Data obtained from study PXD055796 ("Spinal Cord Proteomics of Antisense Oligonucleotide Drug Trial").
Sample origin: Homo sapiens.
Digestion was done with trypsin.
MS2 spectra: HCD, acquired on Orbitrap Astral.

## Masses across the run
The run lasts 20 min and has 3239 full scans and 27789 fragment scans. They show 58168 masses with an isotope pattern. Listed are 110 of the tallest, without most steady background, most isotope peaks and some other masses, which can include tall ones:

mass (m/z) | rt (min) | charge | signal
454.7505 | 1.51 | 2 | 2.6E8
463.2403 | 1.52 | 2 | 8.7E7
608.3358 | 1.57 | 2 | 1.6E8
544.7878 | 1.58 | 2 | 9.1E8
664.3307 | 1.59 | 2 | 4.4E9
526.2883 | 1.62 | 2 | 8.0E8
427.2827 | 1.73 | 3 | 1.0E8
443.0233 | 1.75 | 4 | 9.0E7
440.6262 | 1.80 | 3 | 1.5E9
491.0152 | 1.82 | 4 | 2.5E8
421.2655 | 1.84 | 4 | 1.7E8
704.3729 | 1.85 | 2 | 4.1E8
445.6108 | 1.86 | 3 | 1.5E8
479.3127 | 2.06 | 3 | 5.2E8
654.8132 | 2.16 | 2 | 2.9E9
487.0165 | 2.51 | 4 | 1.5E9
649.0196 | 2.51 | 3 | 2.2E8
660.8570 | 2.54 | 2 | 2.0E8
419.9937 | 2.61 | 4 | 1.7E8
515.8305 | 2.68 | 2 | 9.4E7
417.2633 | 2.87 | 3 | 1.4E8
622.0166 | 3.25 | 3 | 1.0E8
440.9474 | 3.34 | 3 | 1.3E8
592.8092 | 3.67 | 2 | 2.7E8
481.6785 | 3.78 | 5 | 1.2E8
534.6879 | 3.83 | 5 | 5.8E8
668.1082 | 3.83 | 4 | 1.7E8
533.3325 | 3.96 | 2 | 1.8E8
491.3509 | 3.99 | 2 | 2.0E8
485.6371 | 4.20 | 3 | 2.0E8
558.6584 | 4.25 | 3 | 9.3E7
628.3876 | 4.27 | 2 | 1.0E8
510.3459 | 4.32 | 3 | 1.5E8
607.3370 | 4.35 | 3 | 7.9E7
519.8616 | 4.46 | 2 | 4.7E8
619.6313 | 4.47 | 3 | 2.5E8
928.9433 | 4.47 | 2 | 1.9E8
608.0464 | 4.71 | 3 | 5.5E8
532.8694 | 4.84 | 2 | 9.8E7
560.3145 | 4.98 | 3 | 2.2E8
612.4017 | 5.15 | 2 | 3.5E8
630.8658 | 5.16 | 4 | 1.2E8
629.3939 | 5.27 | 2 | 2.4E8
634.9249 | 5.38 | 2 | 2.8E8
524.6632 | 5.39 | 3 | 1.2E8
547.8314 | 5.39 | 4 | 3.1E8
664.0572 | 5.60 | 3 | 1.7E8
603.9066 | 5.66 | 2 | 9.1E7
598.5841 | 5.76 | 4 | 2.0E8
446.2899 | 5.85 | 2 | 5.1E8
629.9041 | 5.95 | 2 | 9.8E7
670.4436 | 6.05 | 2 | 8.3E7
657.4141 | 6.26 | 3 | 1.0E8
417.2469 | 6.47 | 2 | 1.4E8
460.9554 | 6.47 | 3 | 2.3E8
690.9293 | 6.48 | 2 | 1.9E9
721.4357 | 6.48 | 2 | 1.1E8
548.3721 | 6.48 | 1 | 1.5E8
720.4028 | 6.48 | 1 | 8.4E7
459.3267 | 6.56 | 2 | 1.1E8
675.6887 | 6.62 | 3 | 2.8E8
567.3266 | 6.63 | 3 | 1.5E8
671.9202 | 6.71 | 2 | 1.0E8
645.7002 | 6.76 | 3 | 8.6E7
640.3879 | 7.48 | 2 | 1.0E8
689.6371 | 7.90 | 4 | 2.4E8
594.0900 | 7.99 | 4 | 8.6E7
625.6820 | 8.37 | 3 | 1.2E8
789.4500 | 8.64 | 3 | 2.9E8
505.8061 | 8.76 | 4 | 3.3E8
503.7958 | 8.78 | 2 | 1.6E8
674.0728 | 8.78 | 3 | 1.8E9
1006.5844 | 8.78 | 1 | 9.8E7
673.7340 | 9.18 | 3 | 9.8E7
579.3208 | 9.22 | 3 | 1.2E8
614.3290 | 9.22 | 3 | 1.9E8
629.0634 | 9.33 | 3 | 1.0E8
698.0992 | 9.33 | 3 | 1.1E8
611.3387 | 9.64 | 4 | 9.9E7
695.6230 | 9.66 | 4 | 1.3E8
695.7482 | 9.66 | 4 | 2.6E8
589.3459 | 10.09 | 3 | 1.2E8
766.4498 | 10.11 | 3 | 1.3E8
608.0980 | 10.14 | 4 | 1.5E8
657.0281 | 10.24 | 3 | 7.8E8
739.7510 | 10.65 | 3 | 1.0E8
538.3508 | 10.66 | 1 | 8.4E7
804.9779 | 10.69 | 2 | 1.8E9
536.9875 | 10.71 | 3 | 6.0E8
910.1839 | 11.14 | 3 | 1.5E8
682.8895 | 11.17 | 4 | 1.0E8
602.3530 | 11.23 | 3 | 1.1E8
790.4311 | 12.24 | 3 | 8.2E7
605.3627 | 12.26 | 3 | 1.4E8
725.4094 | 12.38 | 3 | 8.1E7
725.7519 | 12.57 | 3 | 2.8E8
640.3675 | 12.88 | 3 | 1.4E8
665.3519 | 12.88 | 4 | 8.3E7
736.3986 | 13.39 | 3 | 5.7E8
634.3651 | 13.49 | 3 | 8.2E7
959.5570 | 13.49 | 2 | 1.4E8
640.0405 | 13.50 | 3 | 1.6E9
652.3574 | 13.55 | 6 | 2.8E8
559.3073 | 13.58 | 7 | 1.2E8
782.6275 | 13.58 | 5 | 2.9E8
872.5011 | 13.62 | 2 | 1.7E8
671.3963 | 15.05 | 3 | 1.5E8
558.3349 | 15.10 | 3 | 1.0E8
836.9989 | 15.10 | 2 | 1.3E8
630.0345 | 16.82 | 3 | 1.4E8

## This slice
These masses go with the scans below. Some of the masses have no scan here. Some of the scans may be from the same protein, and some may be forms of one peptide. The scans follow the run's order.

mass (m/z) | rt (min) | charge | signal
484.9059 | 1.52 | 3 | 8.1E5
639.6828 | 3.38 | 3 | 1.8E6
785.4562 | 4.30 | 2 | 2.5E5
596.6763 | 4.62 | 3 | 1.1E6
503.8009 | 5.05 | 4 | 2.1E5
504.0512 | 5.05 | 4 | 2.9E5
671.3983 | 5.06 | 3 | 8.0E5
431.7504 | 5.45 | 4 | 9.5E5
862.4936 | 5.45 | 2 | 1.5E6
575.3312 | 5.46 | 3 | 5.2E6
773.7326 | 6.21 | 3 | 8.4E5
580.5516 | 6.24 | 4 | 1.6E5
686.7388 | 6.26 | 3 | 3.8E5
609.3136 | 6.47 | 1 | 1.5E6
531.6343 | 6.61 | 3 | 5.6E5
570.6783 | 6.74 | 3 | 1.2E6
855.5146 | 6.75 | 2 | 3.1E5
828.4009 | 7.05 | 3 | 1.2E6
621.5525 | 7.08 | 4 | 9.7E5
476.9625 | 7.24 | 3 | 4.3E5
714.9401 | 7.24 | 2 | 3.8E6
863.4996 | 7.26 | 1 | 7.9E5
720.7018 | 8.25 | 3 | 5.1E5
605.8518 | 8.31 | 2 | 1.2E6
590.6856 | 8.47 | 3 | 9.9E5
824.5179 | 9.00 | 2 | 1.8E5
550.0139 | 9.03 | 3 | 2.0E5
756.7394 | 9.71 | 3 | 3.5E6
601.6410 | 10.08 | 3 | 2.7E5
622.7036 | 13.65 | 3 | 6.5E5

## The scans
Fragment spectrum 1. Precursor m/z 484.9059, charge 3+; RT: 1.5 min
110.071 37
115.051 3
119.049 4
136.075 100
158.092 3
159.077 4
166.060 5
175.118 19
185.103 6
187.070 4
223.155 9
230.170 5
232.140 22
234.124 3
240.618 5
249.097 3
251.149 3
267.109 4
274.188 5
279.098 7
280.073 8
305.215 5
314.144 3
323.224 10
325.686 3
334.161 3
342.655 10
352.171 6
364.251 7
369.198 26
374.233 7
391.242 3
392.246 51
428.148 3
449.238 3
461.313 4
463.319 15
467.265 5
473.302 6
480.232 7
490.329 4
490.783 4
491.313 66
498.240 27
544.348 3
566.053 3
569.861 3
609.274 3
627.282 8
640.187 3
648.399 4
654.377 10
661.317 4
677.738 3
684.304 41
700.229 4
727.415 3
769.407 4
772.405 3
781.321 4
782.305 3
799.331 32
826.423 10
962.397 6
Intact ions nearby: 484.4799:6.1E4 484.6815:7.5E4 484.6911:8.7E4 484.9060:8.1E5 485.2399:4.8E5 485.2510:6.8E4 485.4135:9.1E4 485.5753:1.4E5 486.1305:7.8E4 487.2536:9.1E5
Assignment: (+304.21)-SVYDGEEHGR
Probability: 99%
Could also be: none found
Protein: Exocyst complex component 6B (EXOC6B, Q9Y2D4)
Fragment annotation:
ion	m/z
y1 +R	175.118
y2 +G	232.140
y3 +H	369.198
y3^2	185.103
y4 +E	498.240
y5 +E	627.282
y5^2	314.144
y6 +G	684.304
y6^2	342.655
y7 +D	799.331
y8 +Y	962.397
b1 +(+304.21)-S	392.246
b2 +V	491.313
b3 +Y	654.377
b4 +D	769.407
b5 +G	826.423
y1-17	158.092
y3-17	352.171
y4-18	480.232
y4-18^2	240.618
y5-18	609.274
y7-18	781.321
y7-17	782.305
b2-18	473.302
a1	364.251
a2	463.319
internal-GE-28	159.077
internal-GE	187.070
internal-EH-18	249.097
internal-EH	267.109
internal-YD	279.098
H immonium	110.071
Y immonium	136.075
tag ion	305.215

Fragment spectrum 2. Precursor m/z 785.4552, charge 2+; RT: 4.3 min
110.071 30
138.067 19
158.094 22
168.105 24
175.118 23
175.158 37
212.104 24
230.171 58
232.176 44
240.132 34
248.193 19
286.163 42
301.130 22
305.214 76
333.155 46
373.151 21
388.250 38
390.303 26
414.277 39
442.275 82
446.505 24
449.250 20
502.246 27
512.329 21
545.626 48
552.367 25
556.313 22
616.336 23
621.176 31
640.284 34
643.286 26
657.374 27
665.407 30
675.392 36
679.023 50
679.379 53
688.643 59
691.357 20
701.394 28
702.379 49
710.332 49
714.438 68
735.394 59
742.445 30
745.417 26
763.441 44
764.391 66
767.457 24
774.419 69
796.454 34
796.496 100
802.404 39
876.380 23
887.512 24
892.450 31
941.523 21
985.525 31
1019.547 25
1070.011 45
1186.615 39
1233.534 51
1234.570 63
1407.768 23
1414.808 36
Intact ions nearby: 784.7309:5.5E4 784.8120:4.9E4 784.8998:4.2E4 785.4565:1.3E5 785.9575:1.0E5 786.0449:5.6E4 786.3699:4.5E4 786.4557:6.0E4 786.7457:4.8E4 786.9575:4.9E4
Assignment: (+304.21)-HNFAIMTK(+304.21)
Probability: 98%
Could also be: none found
Protein: Calcium-binding protein 39-like (CAB39L, Q9H9S4)
Fragment annotation:
ion	m/z
y2 +TK(+304.21)	552.367
y4 +IM	796.496
b1 +(+304.21)-H	442.275
b2 +N	556.313
b4 +FA	774.419
b5 +I	887.512
y3-18	665.407
a1	414.277
a3	675.392
H immonium	110.071
tag ion	305.214

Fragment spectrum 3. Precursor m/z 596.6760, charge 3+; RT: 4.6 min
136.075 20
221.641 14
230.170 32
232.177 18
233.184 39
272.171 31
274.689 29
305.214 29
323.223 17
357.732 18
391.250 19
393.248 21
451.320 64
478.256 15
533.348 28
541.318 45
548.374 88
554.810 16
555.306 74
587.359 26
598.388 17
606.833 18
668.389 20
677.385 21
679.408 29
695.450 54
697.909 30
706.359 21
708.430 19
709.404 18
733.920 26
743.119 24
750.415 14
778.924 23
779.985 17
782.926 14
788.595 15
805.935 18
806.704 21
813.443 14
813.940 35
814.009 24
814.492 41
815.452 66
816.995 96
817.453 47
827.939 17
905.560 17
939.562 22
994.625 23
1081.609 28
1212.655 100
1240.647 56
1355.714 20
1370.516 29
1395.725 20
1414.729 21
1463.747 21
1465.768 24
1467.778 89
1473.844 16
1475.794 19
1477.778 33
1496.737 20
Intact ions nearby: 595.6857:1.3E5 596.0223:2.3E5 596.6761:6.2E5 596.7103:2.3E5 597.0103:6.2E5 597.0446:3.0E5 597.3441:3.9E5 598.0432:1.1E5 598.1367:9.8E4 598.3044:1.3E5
Assignment: (+304.21)-GRPVTMYMPK(+304.21)
Probability: 90%
Could also be: none found
Protein: Echinoderm microtubule-associated protein-like 1 (EML1, O00423)
Fragment annotation:
ion	m/z
y1 +K(+304.21)	451.320
y2 +P	548.374
y2^2	274.689
y3 +M	679.408
b4^2	357.732
b7^2 +TMY	555.306
b8 +M	1240.647
a8	1212.655
Y immonium	136.075
tag ion	305.214

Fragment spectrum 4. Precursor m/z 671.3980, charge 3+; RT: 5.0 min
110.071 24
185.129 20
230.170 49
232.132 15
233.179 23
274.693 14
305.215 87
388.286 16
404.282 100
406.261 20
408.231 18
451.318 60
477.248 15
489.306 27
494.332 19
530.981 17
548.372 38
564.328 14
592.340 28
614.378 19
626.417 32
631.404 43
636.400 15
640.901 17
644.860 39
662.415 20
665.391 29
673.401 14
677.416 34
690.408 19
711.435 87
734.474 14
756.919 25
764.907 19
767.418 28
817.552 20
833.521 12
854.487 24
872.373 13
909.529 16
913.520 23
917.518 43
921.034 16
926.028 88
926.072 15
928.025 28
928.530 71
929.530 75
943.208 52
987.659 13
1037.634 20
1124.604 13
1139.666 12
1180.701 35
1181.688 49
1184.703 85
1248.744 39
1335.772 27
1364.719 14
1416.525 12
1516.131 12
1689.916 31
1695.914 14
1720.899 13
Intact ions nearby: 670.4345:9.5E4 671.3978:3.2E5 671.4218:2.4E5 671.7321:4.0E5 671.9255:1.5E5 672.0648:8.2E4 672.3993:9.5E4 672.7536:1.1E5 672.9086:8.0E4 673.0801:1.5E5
Assignment: (+304.21)-TGTLSC(+57.02)TVALRPK(+304.21)
Probability: 99%
Could also be: none found
Protein: Endoglin (ENG, P17813)
Fragment annotation:
ion	m/z
y1 +K(+304.21)	451.318
y2 +P	548.372
y2^2	274.693
y4 +LR	817.552
y6 +VA	987.659
y6^2	494.332
y8 +C(+57.02)T	1248.744
y9 +S	1335.772
b1 +(+304.21)-T	406.261
b3 +GT	564.328
b4 +L	677.416
b8	1124.604
p-18^3	665.391
tag ion	305.215

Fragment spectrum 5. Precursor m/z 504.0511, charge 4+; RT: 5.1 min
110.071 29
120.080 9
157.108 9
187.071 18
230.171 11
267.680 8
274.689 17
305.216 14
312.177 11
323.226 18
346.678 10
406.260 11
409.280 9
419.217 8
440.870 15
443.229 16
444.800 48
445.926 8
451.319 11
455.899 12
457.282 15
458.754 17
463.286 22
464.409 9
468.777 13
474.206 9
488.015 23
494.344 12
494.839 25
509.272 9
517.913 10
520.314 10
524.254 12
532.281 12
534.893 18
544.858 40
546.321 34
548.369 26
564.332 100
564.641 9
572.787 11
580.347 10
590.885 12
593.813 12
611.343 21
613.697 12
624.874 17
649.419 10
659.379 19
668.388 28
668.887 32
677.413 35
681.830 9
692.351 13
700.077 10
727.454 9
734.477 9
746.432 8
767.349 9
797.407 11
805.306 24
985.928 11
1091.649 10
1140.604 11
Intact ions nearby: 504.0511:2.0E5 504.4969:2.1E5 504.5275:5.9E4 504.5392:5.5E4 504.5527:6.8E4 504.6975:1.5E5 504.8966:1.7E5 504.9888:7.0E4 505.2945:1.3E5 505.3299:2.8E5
Assignment: (+304.21)-TGTLSC(+57.02)TVALRPK(+304.21) selected as M+1
Probability: 99%
Could also be: none found
Protein: Endoglin (ENG, P17813)
Fragment annotation:
ion	m/z
y1 +K(+304.21)	451.319
y2 +P	548.369
y2^2	274.689
y4^2 +LR	409.280
y5^2 +A	444.800
y7^2 +TV	544.858
y8^2 +C(+57.02)	624.874
y9^2 +S	668.388
y9^3	445.926
b1 +(+304.21)-T	406.260
b2 +G	463.286
b3 +T	564.332
b4 +L	677.413
y9-18^2	659.379
b3-18	546.321
b5-18	746.432
a4	649.419
tag ion	305.216
y9^2 isotope	668.887

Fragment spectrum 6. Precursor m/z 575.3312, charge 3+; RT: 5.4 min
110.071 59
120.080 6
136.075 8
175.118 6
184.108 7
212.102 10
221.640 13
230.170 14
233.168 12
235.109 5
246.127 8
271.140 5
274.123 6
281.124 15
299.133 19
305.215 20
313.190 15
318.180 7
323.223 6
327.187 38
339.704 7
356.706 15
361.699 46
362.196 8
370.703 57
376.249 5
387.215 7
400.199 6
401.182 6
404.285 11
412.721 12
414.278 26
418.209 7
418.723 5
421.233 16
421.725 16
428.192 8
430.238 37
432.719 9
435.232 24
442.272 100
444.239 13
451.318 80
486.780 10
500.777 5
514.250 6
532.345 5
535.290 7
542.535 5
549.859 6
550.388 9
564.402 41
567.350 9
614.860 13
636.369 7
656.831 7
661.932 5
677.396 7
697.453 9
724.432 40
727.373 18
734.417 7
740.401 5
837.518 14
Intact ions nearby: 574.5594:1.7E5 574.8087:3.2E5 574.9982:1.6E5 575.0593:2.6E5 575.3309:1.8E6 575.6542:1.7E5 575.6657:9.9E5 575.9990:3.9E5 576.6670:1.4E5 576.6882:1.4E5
Assignment: (+304.21)-HPNSFIC(+57.02)LK(+304.21)
Probability: 99%
Could also be: none found
Protein: Mimecan (OGN, P20774)
Fragment annotation:
ion	m/z
y1 +K(+304.21)	451.318
y2 +L	564.402
y3 +C(+57.02)	724.432
y4 +I	837.518
b1 +(+304.21)-H	442.272
b1^2	221.640
b3^2 +PN	327.187
b4 +S	740.401
b4^2	370.703
b5^2 +F	444.239
b6^2 +I	500.777
b3-18^2	318.180
b4-18^2	361.699
b5-18^2	435.232
a1	414.278
internal-PN-28	184.108
internal-PN	212.102
internal-SF	235.109
internal-IC(+57.02)-28	246.127
internal-IC(+57.02)	274.123
internal-PNS-18	281.124
internal-PNS	299.133
H immonium	110.071
F immonium	120.080
tag ion	305.215

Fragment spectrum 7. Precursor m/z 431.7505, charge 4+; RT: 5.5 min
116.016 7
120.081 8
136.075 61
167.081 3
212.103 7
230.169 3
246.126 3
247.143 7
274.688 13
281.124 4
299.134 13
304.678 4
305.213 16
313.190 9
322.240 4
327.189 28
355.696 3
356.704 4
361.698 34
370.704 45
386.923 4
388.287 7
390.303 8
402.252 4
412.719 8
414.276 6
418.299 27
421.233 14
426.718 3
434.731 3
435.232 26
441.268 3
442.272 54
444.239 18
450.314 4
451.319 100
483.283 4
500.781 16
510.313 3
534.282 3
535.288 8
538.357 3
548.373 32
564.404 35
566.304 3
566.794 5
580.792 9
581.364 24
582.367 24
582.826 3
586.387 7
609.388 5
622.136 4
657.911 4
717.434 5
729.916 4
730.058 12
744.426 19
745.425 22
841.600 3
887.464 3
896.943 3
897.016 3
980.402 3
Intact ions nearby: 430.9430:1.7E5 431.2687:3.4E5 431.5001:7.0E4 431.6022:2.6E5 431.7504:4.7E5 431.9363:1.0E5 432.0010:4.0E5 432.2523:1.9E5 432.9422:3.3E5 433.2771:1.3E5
Same neutral mass as scan 6, in a different charge state and at about the same time. Recurring here: scan 6's b1, b3^2, b4^2, b5^2, b6^2, y1 and y2.
Assignment: (+304.21)-HPNSFIC(+57.02)LK(+304.21)
Probability: 99%
Could also be: none found
Protein: Mimecan (OGN, P20774)
Fragment annotation:
ion	m/z
y1 +K(+304.21)	451.319
y2 +L	564.404
b1 +(+304.21)-H	442.272
b3^2 +PN	327.189
b4^2 +S	370.704
b5 +F	887.464
b5^2	444.239
b6^2 +I	500.781
b7^2 +C(+57.02)	580.792
b4-18^2	361.698
b5-18^2	435.232
a1	414.276
internal-PN	212.103
internal-PNS-18	281.124
internal-PNS	299.134
F immonium	120.081
tag ion	305.213

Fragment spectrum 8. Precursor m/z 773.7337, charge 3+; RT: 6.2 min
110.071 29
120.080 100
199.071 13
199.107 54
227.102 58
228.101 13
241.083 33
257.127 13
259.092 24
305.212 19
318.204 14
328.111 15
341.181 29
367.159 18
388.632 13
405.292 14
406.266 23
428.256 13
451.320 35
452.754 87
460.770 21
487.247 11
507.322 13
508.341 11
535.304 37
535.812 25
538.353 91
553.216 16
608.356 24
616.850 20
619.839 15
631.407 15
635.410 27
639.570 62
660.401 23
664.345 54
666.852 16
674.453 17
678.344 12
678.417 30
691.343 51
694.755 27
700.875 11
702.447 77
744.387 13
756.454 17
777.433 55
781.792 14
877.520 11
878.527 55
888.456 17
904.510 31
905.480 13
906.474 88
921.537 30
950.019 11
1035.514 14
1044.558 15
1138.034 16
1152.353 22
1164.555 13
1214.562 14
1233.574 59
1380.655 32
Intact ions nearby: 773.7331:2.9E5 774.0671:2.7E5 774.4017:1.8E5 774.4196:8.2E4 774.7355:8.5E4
Assignment: (+304.21)-TEELEEESFPERSK(+304.21) selected as M+1
Probability: 90%
Could also be: none found
Protein: Thyroid hormone receptor-associated protein 3 (THRAP3, Q9Y2W1)
Fragment annotation:
ion	m/z
y1 +K(+304.21)	451.320
y2 +S	538.353
y5^2 +PER	460.770
b1 +(+304.21)-T	406.266
b2 +E	535.304
b3 +E	664.345
b4 +L	777.433
b5 +E	906.474
b6 +E	1035.514
b7 +E	1164.555
b5-18	888.456
b8-18	1233.574
b9-18	1380.655
F immonium	120.080
tag ion	305.212

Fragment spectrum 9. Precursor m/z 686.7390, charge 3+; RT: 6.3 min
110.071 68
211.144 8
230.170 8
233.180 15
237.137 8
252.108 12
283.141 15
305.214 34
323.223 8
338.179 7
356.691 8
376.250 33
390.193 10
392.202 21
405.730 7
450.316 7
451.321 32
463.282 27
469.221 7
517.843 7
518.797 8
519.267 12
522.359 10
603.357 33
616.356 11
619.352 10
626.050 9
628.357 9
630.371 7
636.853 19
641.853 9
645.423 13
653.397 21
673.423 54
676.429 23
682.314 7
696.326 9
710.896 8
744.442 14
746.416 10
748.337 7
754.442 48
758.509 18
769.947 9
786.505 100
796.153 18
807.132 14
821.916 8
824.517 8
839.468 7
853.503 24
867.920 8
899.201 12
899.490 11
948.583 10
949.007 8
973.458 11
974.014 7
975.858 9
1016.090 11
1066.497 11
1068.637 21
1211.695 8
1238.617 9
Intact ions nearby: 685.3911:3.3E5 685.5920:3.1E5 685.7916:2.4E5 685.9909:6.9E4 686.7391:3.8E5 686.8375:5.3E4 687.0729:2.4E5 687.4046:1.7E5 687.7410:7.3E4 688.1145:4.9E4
Assignment: (+304.21)-ASPLLPANHVTMAK(+304.21)
Probability: 99%
Could also be: none found
Protein: Isoleucine--tRNA ligase, mitochondrial (IARS2, Q9NSE4)
Fragment annotation:
ion	m/z
y1 +K(+304.21)	451.321
y2 +A	522.359
y3 +M	653.397
y4 +T	754.442
y5 +V	853.503
y9^2	636.853
b1 +(+304.21)-A	376.250
b2 +S	463.282
b4 +PL	673.423
b5 +L	786.505
b8 +PAN	1068.637
b9^2 +H	603.357
a4	645.423
a5	758.509
internal-PL	211.144
internal-NH	252.108
internal-PAN	283.141
internal-HVT	338.179
internal-HVTM	469.221
internal-PANHV	519.267
H immonium	110.071
tag ion	305.214

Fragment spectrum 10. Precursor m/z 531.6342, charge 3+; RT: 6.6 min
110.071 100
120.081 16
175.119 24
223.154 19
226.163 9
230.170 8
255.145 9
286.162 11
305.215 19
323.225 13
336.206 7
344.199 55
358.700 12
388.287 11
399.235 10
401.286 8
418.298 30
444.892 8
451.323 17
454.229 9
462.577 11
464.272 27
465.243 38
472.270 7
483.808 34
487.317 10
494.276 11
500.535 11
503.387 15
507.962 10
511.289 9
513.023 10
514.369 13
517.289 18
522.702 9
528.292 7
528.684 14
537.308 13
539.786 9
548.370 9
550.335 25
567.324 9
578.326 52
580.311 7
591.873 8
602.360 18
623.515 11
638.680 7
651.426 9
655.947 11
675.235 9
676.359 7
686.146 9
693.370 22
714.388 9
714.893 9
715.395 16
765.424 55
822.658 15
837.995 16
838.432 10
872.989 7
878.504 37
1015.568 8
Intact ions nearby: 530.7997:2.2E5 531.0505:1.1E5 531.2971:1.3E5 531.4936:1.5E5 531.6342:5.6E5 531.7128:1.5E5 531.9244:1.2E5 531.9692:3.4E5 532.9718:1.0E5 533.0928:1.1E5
Assignment: (+304.21)-C(+57.02)LHIYSVLGAR
Probability: 99%
Could also be: none found
Protein: Exocyst complex component 6B (EXOC6B, Q9Y2D4)
Fragment annotation:
ion	m/z
y1 +R	175.119
y6	602.360
y7 +Y	765.424
y8 +I	878.504
y9 +H	1015.568
b1 +(+304.21)-C(+57.02)	465.243
b2 +L	578.326
b6^2	539.786
y4-17	399.235
b7-18^2	580.311
a2	550.335
H immonium	110.071
tag ion	305.215

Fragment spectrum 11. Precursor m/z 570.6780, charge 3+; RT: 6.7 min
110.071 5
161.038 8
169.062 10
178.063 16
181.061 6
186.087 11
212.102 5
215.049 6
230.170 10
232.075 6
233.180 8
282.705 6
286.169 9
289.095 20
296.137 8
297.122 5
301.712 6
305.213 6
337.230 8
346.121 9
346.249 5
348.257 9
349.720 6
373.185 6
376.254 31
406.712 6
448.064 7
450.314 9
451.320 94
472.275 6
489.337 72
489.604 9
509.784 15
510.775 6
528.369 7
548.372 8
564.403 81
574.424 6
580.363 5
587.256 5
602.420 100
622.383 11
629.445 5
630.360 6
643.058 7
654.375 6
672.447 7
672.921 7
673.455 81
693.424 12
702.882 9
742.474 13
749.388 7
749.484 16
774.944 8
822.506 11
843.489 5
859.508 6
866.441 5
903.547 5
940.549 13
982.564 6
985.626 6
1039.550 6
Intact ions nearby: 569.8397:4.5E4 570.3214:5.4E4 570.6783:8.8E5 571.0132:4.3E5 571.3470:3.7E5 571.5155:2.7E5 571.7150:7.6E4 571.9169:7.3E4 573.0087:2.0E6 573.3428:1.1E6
Assignment: (+304.21)-ALLAC(+57.02)QGQLK(+304.21)
Probability: 99%
Could also be: none found
Protein: Intermembrane lipid transfer protein VPS13D (VPS13D, Q5THJ4)
Fragment annotation:
ion	m/z
y1 +K(+304.21)	451.320
y2 +L	564.403
y2^2	282.705
y4 +GQ	749.484
b1 +(+304.21)-A	376.254
b2 +L	489.337
b3 +L	602.420
b4 +A	673.455
y6-17^2	510.775
a1	348.257
a3	574.424
internal-QG	186.087
internal-AC(+57.02)	232.075
internal-C(+57.02)Q	289.095
internal-C(+57.02)QG	346.121
tag ion	305.213

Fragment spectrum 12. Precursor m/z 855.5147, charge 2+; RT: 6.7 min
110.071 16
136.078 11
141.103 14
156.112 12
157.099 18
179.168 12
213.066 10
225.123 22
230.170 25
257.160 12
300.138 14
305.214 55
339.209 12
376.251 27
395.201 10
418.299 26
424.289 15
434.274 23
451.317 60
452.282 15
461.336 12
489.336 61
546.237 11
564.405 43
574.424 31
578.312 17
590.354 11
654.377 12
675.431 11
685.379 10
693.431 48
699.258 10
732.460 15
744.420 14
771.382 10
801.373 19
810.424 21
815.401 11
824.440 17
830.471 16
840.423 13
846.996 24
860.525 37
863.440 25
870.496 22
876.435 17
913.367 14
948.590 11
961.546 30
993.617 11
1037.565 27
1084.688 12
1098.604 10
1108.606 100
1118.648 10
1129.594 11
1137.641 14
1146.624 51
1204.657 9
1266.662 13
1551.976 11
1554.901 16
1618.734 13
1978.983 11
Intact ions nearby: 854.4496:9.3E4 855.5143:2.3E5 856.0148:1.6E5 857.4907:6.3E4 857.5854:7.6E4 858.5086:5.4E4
Same neutral mass as scan 11, in a different charge state and at about the same time. Shared peaks include scan 11's b1, b2, y1 and y2.
Assignment: (+304.21)-ALLAC(+57.02)QGQLK(+304.21)
Probability: 99%
Could also be: none found
Protein: Intermembrane lipid transfer protein VPS13D (VPS13D, Q5THJ4)
Fragment annotation:
ion	m/z
y1 +K(+304.21)	451.317
y2 +L	564.405
y6	1037.565
y7 +A	1108.606
b1 +(+304.21)-A	376.251
b2 +L	489.336
b6	961.546
b8 +GQ	1146.624
y3-17	675.431
y4-17	732.460
y5-17	860.525
y8-17	1204.657
b8-17	1129.594
a2	461.336
a3	574.424
p-17^2	846.996
tag ion	305.214

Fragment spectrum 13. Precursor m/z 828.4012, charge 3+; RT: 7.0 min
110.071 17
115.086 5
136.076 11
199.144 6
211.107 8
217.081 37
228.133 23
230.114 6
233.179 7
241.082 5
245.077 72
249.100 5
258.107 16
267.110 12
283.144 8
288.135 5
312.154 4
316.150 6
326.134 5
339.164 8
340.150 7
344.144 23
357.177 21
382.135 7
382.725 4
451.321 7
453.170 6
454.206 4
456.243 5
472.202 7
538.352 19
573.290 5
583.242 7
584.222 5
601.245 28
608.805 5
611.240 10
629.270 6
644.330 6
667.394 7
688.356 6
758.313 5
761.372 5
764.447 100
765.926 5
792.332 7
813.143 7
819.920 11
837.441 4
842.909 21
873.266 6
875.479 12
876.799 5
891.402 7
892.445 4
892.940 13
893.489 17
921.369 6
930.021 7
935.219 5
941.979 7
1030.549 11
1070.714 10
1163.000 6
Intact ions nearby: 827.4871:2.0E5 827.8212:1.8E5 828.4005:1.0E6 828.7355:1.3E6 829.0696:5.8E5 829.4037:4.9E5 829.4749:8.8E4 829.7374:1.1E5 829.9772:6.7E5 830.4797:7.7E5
Assignment: DEVQEVVYFSAADHEPESK(+304.21)
Probability: 99%
Could also be: none found
Protein: Secernin-1 (SCRN1, Q12765)
Fragment annotation:
ion	m/z
y1 +K(+304.21)	451.321
y2 +S	538.352
y3 +E	667.394
y4 +P	764.447
y4^2	382.725
y5 +E	893.489
y6 +H	1030.549
y7^2 +D	573.290
y8^2 +A	608.805
y9^2 +A	644.330
y11^2 +FS	761.372
y12^2 +Y	842.909
y13^2 +V	892.445
y14^2 +V	941.979
b2 +DE	245.077
b3 +V	344.144
b4 +Q	472.202
b5 +E	601.245
y5-18	875.479
b3-18	326.134
b5-18	583.242
b5-17	584.222
a2	217.081
a3	316.150
internal-VV	199.144
internal-VQ	228.133
internal-SAA	230.114
internal-HE-18	249.100
internal-QE	258.107
internal-HE	267.110
internal-EVQ-18	339.164
internal-EVQ	357.177
internal-DHE	382.135
internal-ADHE	453.170
internal-VQEV	456.243
H immonium	110.071
Y immonium	136.076

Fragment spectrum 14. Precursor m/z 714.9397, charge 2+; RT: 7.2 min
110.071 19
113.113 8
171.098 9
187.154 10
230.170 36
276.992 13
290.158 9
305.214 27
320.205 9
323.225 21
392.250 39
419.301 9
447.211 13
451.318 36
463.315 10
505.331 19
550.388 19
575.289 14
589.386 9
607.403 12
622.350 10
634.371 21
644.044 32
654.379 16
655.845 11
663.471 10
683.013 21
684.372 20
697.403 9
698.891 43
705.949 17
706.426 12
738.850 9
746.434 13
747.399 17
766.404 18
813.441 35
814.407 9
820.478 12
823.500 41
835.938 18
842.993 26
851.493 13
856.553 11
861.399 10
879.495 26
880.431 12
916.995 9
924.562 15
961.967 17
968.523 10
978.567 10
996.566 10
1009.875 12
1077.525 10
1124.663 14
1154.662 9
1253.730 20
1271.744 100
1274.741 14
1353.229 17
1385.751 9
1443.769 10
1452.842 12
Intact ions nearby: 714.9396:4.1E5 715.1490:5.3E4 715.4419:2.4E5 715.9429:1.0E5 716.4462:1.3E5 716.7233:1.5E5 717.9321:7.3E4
Assignment: (+304.21)-SLTC(+57.02)LVK(+304.21)
Probability: 99%
Could also be: none found
Protein: Immunoglobulin gamma-1 heavy chain (P0DOX5) (or a close relative)
Fragment annotation:
ion	m/z
y1 +K(+304.21)	451.318
y2 +V	550.388
y3 +L	663.471
y4 +C(+57.02)	823.500
y5 +T	924.562
b1 +(+304.21)-S	392.250
b2 +L	505.331
b4 +TC(+57.02)	766.404
b5 +L	879.495
b6 +V	978.567
a5	851.493
p-18^2	705.949
p-17^2	706.426
tag ion	305.214

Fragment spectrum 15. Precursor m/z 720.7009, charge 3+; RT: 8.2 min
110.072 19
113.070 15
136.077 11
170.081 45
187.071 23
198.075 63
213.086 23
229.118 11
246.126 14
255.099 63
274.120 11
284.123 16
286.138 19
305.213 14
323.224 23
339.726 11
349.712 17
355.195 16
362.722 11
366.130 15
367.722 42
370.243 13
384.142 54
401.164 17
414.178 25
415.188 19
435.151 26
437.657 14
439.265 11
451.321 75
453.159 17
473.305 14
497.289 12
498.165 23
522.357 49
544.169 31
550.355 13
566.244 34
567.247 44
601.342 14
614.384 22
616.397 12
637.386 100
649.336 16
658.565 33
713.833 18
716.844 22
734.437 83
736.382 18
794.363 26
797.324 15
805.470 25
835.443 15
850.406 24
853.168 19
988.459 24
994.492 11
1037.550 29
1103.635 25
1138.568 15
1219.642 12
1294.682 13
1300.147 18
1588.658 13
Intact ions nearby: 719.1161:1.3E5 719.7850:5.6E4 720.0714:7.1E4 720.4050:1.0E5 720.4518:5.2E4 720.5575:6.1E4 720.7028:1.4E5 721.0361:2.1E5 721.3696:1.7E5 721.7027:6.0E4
Assignment: unknown

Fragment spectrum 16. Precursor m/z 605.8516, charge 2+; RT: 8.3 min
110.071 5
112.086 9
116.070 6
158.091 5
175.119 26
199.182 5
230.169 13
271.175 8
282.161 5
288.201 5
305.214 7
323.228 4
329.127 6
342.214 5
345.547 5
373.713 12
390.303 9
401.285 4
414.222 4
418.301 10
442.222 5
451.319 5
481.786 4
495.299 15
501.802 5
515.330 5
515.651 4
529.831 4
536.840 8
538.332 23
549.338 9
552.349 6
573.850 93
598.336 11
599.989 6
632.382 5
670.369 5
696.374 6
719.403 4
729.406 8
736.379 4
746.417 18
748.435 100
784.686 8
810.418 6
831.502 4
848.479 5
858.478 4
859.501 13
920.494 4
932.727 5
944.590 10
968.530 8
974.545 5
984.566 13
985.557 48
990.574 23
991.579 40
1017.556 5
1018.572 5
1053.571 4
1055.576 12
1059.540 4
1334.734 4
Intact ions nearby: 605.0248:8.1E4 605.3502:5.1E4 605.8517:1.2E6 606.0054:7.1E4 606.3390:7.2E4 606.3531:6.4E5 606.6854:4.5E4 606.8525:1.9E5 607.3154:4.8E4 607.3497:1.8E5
Assignment: (+304.21)-LMM(+15.99)NLLR
Probability: 85%
Could also be: none found
Protein: Calcium-binding protein 39-like (CAB39L, Q9H9S4) (or a close relative)
Fragment annotation:
ion	m/z
y1 +R	175.119
y2 +L	288.201
y3 +L	401.285
y4 +N	515.330
b1 +(+304.21)-L	418.301
b2 +M	549.338
b3 +M(+15.99)	696.374
b4 +N	810.418
y1-17	158.091
y2-17	271.175
y6-64	729.406
b4-64	746.417
b5-64	859.501
b6-18	1018.572
a1	390.303
p-64^2	573.850
R-17 immonium	112.086
tag ion	305.214

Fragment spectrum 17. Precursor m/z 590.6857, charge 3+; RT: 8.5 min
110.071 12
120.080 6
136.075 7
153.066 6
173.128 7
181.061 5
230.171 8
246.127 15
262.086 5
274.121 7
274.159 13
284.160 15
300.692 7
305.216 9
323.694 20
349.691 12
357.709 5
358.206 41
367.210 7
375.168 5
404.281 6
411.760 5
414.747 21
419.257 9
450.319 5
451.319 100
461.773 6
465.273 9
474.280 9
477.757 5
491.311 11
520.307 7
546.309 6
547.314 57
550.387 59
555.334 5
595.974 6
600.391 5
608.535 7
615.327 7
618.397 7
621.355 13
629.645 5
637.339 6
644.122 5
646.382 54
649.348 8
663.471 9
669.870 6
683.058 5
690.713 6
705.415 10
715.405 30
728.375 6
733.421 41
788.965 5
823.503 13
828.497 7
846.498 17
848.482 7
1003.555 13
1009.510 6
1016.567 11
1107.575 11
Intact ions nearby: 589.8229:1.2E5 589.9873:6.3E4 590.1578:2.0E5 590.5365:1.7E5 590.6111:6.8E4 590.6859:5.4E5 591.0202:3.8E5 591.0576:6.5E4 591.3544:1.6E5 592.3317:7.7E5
Against scan 14, the neutral mass is about 341.17 Da heavier. Shared peaks include scan 14's y1, y2, y3 and y4. Moved by the same mass: scan 14's b1 to 733.421 (b4 here), b2 to 846.498 (b5 here), b4 to 1107.575 (b7 here).
Assignment: (+304.21)-NQVSLTC(+57.02)LVK(+304.21)
Probability: 99%
Could also be: none found
Protein: Immunoglobulin gamma-1 heavy chain (P0DOX5) (or a close relative)
Fragment annotation:
ion	m/z
y1 +K(+304.21)	451.319
y2 +V	550.387
y3 +L	663.471
y4 +C(+57.02)	823.503
b1 +(+304.21)-N	419.257
b2 +Q	547.314
b3 +V	646.382
b4 +S	733.421
b5 +L	846.498
b7 +TC(+57.02)	1107.575
b4-18	715.405
a4	705.415
internal-C(+57.02)L-28	246.127
internal-TC(+57.02)	262.086
internal-C(+57.02)L	274.121
internal-LTC(+57.02)	375.168
tag ion	305.216

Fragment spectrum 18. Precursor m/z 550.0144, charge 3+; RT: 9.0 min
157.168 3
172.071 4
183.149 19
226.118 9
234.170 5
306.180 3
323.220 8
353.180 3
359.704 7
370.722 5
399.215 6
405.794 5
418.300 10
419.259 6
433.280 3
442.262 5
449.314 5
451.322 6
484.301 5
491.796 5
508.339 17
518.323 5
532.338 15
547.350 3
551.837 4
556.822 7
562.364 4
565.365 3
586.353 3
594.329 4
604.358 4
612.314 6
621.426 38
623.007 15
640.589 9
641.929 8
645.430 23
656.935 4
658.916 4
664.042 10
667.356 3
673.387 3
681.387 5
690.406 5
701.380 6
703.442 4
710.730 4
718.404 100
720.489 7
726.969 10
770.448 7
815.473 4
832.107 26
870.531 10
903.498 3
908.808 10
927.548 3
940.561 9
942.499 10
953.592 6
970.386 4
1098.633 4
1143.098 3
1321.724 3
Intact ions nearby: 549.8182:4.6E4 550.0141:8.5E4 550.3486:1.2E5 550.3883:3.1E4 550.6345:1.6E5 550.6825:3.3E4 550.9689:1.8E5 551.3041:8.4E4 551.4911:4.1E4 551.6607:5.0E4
Assignment: (+304.21)-LEGNPIVLGK(+304.21)
Probability: 99%
Could also be: none found
Protein: Mimecan (OGN, P20774)
Fragment annotation:
ion	m/z
y1 +K(+304.21)	451.322
y2 +G	508.339
y3 +L	621.426
y4 +V	720.489
b1 +(+304.21)-L	418.300
b2 +E	547.350
b3 +G	604.358
b4 +N	718.404
b5 +P	815.473
b3-18	586.353
b4-17	701.380

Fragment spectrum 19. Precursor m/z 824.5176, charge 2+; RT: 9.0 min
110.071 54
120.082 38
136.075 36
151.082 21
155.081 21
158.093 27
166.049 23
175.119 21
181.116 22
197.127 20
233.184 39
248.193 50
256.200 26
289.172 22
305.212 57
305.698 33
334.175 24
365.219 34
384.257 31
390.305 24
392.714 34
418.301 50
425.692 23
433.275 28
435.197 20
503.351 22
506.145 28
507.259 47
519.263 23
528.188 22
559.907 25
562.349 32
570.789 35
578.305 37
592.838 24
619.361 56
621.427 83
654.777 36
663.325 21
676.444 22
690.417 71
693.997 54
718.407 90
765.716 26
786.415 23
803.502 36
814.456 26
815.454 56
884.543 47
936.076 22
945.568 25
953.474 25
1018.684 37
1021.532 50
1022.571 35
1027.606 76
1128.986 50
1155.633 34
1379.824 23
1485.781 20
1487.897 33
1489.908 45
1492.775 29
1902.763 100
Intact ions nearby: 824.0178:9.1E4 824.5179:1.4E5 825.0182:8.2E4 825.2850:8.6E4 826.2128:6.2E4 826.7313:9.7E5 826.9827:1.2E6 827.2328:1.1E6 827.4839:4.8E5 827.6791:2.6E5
Same neutral mass as scan 18, in a different charge state and at about the same time. Shared peaks include scan 18's b1, b4 and y3.
Assignment: (+304.21)-LEGNPIVLGK(+304.21)
Probability: 90%
Could also be: none found
Protein: Mimecan (OGN, P20774)
Fragment annotation:
ion	m/z
y3 +LGK(+304.21)	621.427
b1 +(+304.21)-L	418.301
b4 +EGN	718.407
b5 +P	815.454
b7 +IV	1027.606
a1	390.305
a4	690.417

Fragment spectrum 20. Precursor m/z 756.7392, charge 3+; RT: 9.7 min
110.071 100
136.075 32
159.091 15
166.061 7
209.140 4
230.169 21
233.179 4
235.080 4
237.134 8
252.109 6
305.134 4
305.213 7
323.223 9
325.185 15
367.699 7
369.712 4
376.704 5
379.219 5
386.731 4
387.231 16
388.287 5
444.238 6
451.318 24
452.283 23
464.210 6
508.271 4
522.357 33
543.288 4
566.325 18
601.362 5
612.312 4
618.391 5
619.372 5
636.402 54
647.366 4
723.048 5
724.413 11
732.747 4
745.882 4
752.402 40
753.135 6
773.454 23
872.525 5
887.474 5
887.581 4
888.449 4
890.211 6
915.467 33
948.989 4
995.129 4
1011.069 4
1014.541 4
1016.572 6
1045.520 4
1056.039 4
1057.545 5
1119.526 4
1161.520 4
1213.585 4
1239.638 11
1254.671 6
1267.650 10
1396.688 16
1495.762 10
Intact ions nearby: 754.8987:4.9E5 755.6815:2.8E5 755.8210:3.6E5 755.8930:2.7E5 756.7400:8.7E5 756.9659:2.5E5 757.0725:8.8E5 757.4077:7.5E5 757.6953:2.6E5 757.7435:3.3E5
Assignment: (+304.21)-FNWYVD(-18.01)GVEVHNAK(+304.21)
Probability: 75%
Could also be: (+304.21)-FNWYVDGVE(-18.01)VHNAK(+304.21) - 10%
The site of the modification is ambiguous.
Protein: Immunoglobulin gamma-1 heavy chain (P0DOX5) (or a close relative)
Fragment annotation for the leading candidate:
ion	m/z
y1 +K(+304.21)	451.318
y2 +A	522.357
y3 +N	636.402
y4 +H	773.454
y4^2	387.231
y5 +V	872.525
y9	1254.671
b1 +(+304.21)-F	452.283
b2 +N	566.325
b3 +W	752.402
b4 +Y	915.467
b5 +V	1014.541
b8 +D(-18.01)GV	1267.650
b9 +E	1396.688
b10 +V	1495.762
y3-18	618.391
y3-17	619.372
a3	724.413
a4	887.474
a8	1239.638
internal-VH-28	209.140
internal-VH	237.134
internal-HN	252.109
H immonium	110.071
Y immonium	136.075
W immonium	159.091
tag ion	305.213

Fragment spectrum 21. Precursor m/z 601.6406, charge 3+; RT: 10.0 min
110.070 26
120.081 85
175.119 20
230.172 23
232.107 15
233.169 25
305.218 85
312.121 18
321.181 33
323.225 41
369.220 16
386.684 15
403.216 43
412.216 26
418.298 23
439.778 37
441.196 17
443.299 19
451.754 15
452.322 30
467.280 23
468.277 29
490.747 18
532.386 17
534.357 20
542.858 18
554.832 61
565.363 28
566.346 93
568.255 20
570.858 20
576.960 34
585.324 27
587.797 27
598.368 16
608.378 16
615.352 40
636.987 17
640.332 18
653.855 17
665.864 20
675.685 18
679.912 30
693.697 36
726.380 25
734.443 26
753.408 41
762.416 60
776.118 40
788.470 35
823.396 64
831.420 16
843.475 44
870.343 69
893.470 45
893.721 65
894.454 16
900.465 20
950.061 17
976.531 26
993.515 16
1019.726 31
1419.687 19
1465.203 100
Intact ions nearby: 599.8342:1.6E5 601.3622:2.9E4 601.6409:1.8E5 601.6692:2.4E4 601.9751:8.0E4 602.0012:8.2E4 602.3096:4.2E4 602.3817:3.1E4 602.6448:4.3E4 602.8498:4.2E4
Assignment: (+304.21)-YFFMSPC(+57.02)DK(+304.21)
Probability: 99%
Could also be: none found
Protein: Mucolipin-1 (MCOLN1, Q9GZU1)
Fragment annotation:
ion	m/z
y2 +DK(+304.21)	566.346
y3 +C(+57.02)	726.380
y4^2 +P	412.216
b1 +(+304.21)-Y	468.277
b2 +F	615.352
b3 +F	762.416
b4 +M	893.470
y4-18^2	403.216
F immonium	120.081

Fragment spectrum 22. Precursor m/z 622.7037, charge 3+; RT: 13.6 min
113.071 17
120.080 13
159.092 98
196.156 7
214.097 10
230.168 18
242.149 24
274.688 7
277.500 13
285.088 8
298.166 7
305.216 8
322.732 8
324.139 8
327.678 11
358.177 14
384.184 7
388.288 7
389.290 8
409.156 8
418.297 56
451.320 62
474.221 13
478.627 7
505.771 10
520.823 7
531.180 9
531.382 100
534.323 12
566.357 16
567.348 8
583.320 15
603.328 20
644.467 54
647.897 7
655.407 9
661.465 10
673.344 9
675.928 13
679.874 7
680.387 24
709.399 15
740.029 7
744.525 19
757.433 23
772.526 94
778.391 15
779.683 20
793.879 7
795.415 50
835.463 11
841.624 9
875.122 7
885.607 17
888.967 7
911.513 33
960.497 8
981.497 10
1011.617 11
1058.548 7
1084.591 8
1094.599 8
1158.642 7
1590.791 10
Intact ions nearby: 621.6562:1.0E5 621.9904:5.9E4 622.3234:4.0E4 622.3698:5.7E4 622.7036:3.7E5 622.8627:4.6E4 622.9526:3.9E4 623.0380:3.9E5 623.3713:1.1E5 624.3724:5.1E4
Assignment: (+304.21)-LIIQIWDNDK(+304.21)
Probability: 99%
Could also be: none found
Protein: Myoferlin (MYOF, Q9NZM1)
Fragment annotation:
ion	m/z
y1 +K(+304.21)	451.320
y3 +ND	680.387
y4 +D	795.415
y5 +W	981.497
b1 +(+304.21)-L	418.297
b2 +I	531.382
b3 +I	644.467
b4 +Q	772.526
b5 +I	885.607
y4-17	778.391
a4	744.525
internal-IQ	242.149
internal-WDND	531.180
W immonium	159.092
tag ion	305.216

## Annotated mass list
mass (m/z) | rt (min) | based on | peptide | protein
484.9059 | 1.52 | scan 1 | (+304.21)-SVYDGEEHGR | EXOC6B
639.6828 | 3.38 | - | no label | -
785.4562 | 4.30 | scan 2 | (+304.21)-HNFAIMTK(+304.21) | CAB39L
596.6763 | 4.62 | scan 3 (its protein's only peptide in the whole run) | (+304.21)-GRPVTMYMPK(+304.21) | EML1 (rests on one peptide)
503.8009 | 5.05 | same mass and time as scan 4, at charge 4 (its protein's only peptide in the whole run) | (+304.21)-TGTLSC(+57.02)TVALRPK(+304.21) | ENG (rests on one peptide)
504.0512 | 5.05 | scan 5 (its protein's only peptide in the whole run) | (+304.21)-TGTLSC(+57.02)TVALRPK(+304.21) selected as M+1 | ENG (rests on one peptide)
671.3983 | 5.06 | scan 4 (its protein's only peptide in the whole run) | (+304.21)-TGTLSC(+57.02)TVALRPK(+304.21) | ENG (rests on one peptide)
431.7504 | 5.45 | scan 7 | (+304.21)-HPNSFIC(+57.02)LK(+304.21) | OGN
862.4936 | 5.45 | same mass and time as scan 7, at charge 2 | (+304.21)-HPNSFIC(+57.02)LK(+304.21) | OGN
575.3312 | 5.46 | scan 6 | (+304.21)-HPNSFIC(+57.02)LK(+304.21) | OGN
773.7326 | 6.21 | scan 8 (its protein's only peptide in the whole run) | (+304.21)-TEELEEESFPERSK(+304.21) selected as M+1 | THRAP3 (rests on one peptide)
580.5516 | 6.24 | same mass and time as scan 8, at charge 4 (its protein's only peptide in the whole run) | (+304.21)-TEELEEESFPERSK(+304.21) selected as M+1 | THRAP3 (rests on one peptide)
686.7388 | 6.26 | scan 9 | (+304.21)-ASPLLPANHVTMAK(+304.21) | IARS2
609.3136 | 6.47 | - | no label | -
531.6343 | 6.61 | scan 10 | (+304.21)-C(+57.02)LHIYSVLGAR | EXOC6B
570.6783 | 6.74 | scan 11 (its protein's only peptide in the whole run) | (+304.21)-ALLAC(+57.02)QGQLK(+304.21) | VPS13D (rests on one peptide)
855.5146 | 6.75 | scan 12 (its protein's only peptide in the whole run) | (+304.21)-ALLAC(+57.02)QGQLK(+304.21) | VPS13D (rests on one peptide)
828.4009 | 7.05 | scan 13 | DEVQEVVYFSAADHEPESK(+304.21) | SCRN1
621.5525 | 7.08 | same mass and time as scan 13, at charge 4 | DEVQEVVYFSAADHEPESK(+304.21) | SCRN1
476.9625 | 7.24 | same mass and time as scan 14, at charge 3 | (+304.21)-SLTC(+57.02)LVK(+304.21) | Immunoglobulin gamma-1 heavy chain (P0DOX5) (or a close relative)
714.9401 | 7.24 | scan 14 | (+304.21)-SLTC(+57.02)LVK(+304.21) | Immunoglobulin gamma-1 heavy chain (P0DOX5) (or a close relative)
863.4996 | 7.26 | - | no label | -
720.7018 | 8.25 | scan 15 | no label | -
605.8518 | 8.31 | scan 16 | (+304.21)-LMM(+15.99)NLLR | CAB39L (or a close relative)
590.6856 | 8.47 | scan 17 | (+304.21)-NQVSLTC(+57.02)LVK(+304.21) | Immunoglobulin gamma-1 heavy chain (P0DOX5) (or a close relative)
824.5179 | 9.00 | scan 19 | (+304.21)-LEGNPIVLGK(+304.21) | OGN
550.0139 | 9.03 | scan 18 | (+304.21)-LEGNPIVLGK(+304.21) | OGN
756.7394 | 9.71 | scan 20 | (+304.21)-FNWYVD(-18.01)GVEVHNAK(+304.21) (site uncertain) | Immunoglobulin gamma-1 heavy chain (P0DOX5) (or a close relative)
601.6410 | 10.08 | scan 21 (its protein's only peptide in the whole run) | (+304.21)-YFFMSPC(+57.02)DK(+304.21) | MCOLN1 (rests on one peptide)
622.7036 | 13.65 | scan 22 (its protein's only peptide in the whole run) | (+304.21)-LIIQIWDNDK(+304.21) | MYOF (rests on one peptide)

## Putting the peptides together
- Scans 1 and 10: 2 peptides of Exocyst complex component 6B (EXOC6B, Q9Y2D4). These scans cover residues 39-48 and 298-308 of its 811 residues.
- Scans 2 and 16: 2 peptides of Calcium-binding protein 39-like (CAB39L, Q9H9S4). These scans cover residues 240-247 and 257-263 of its 337 residues. 1 of the peptides could also come from a close relative.
- Scans 6, 7, 18 and 19: 2 peptides of Mimecan (OGN, P20774). These scans cover residues 272-290 of its 298 residues.
- Scans 14, 17 and 20: 3 peptides of Immunoglobulin gamma-1 heavy chain (P0DOX5). These scans cover residues 277-290 and 363-372 of its 449 residues. Each could also come from a close relative.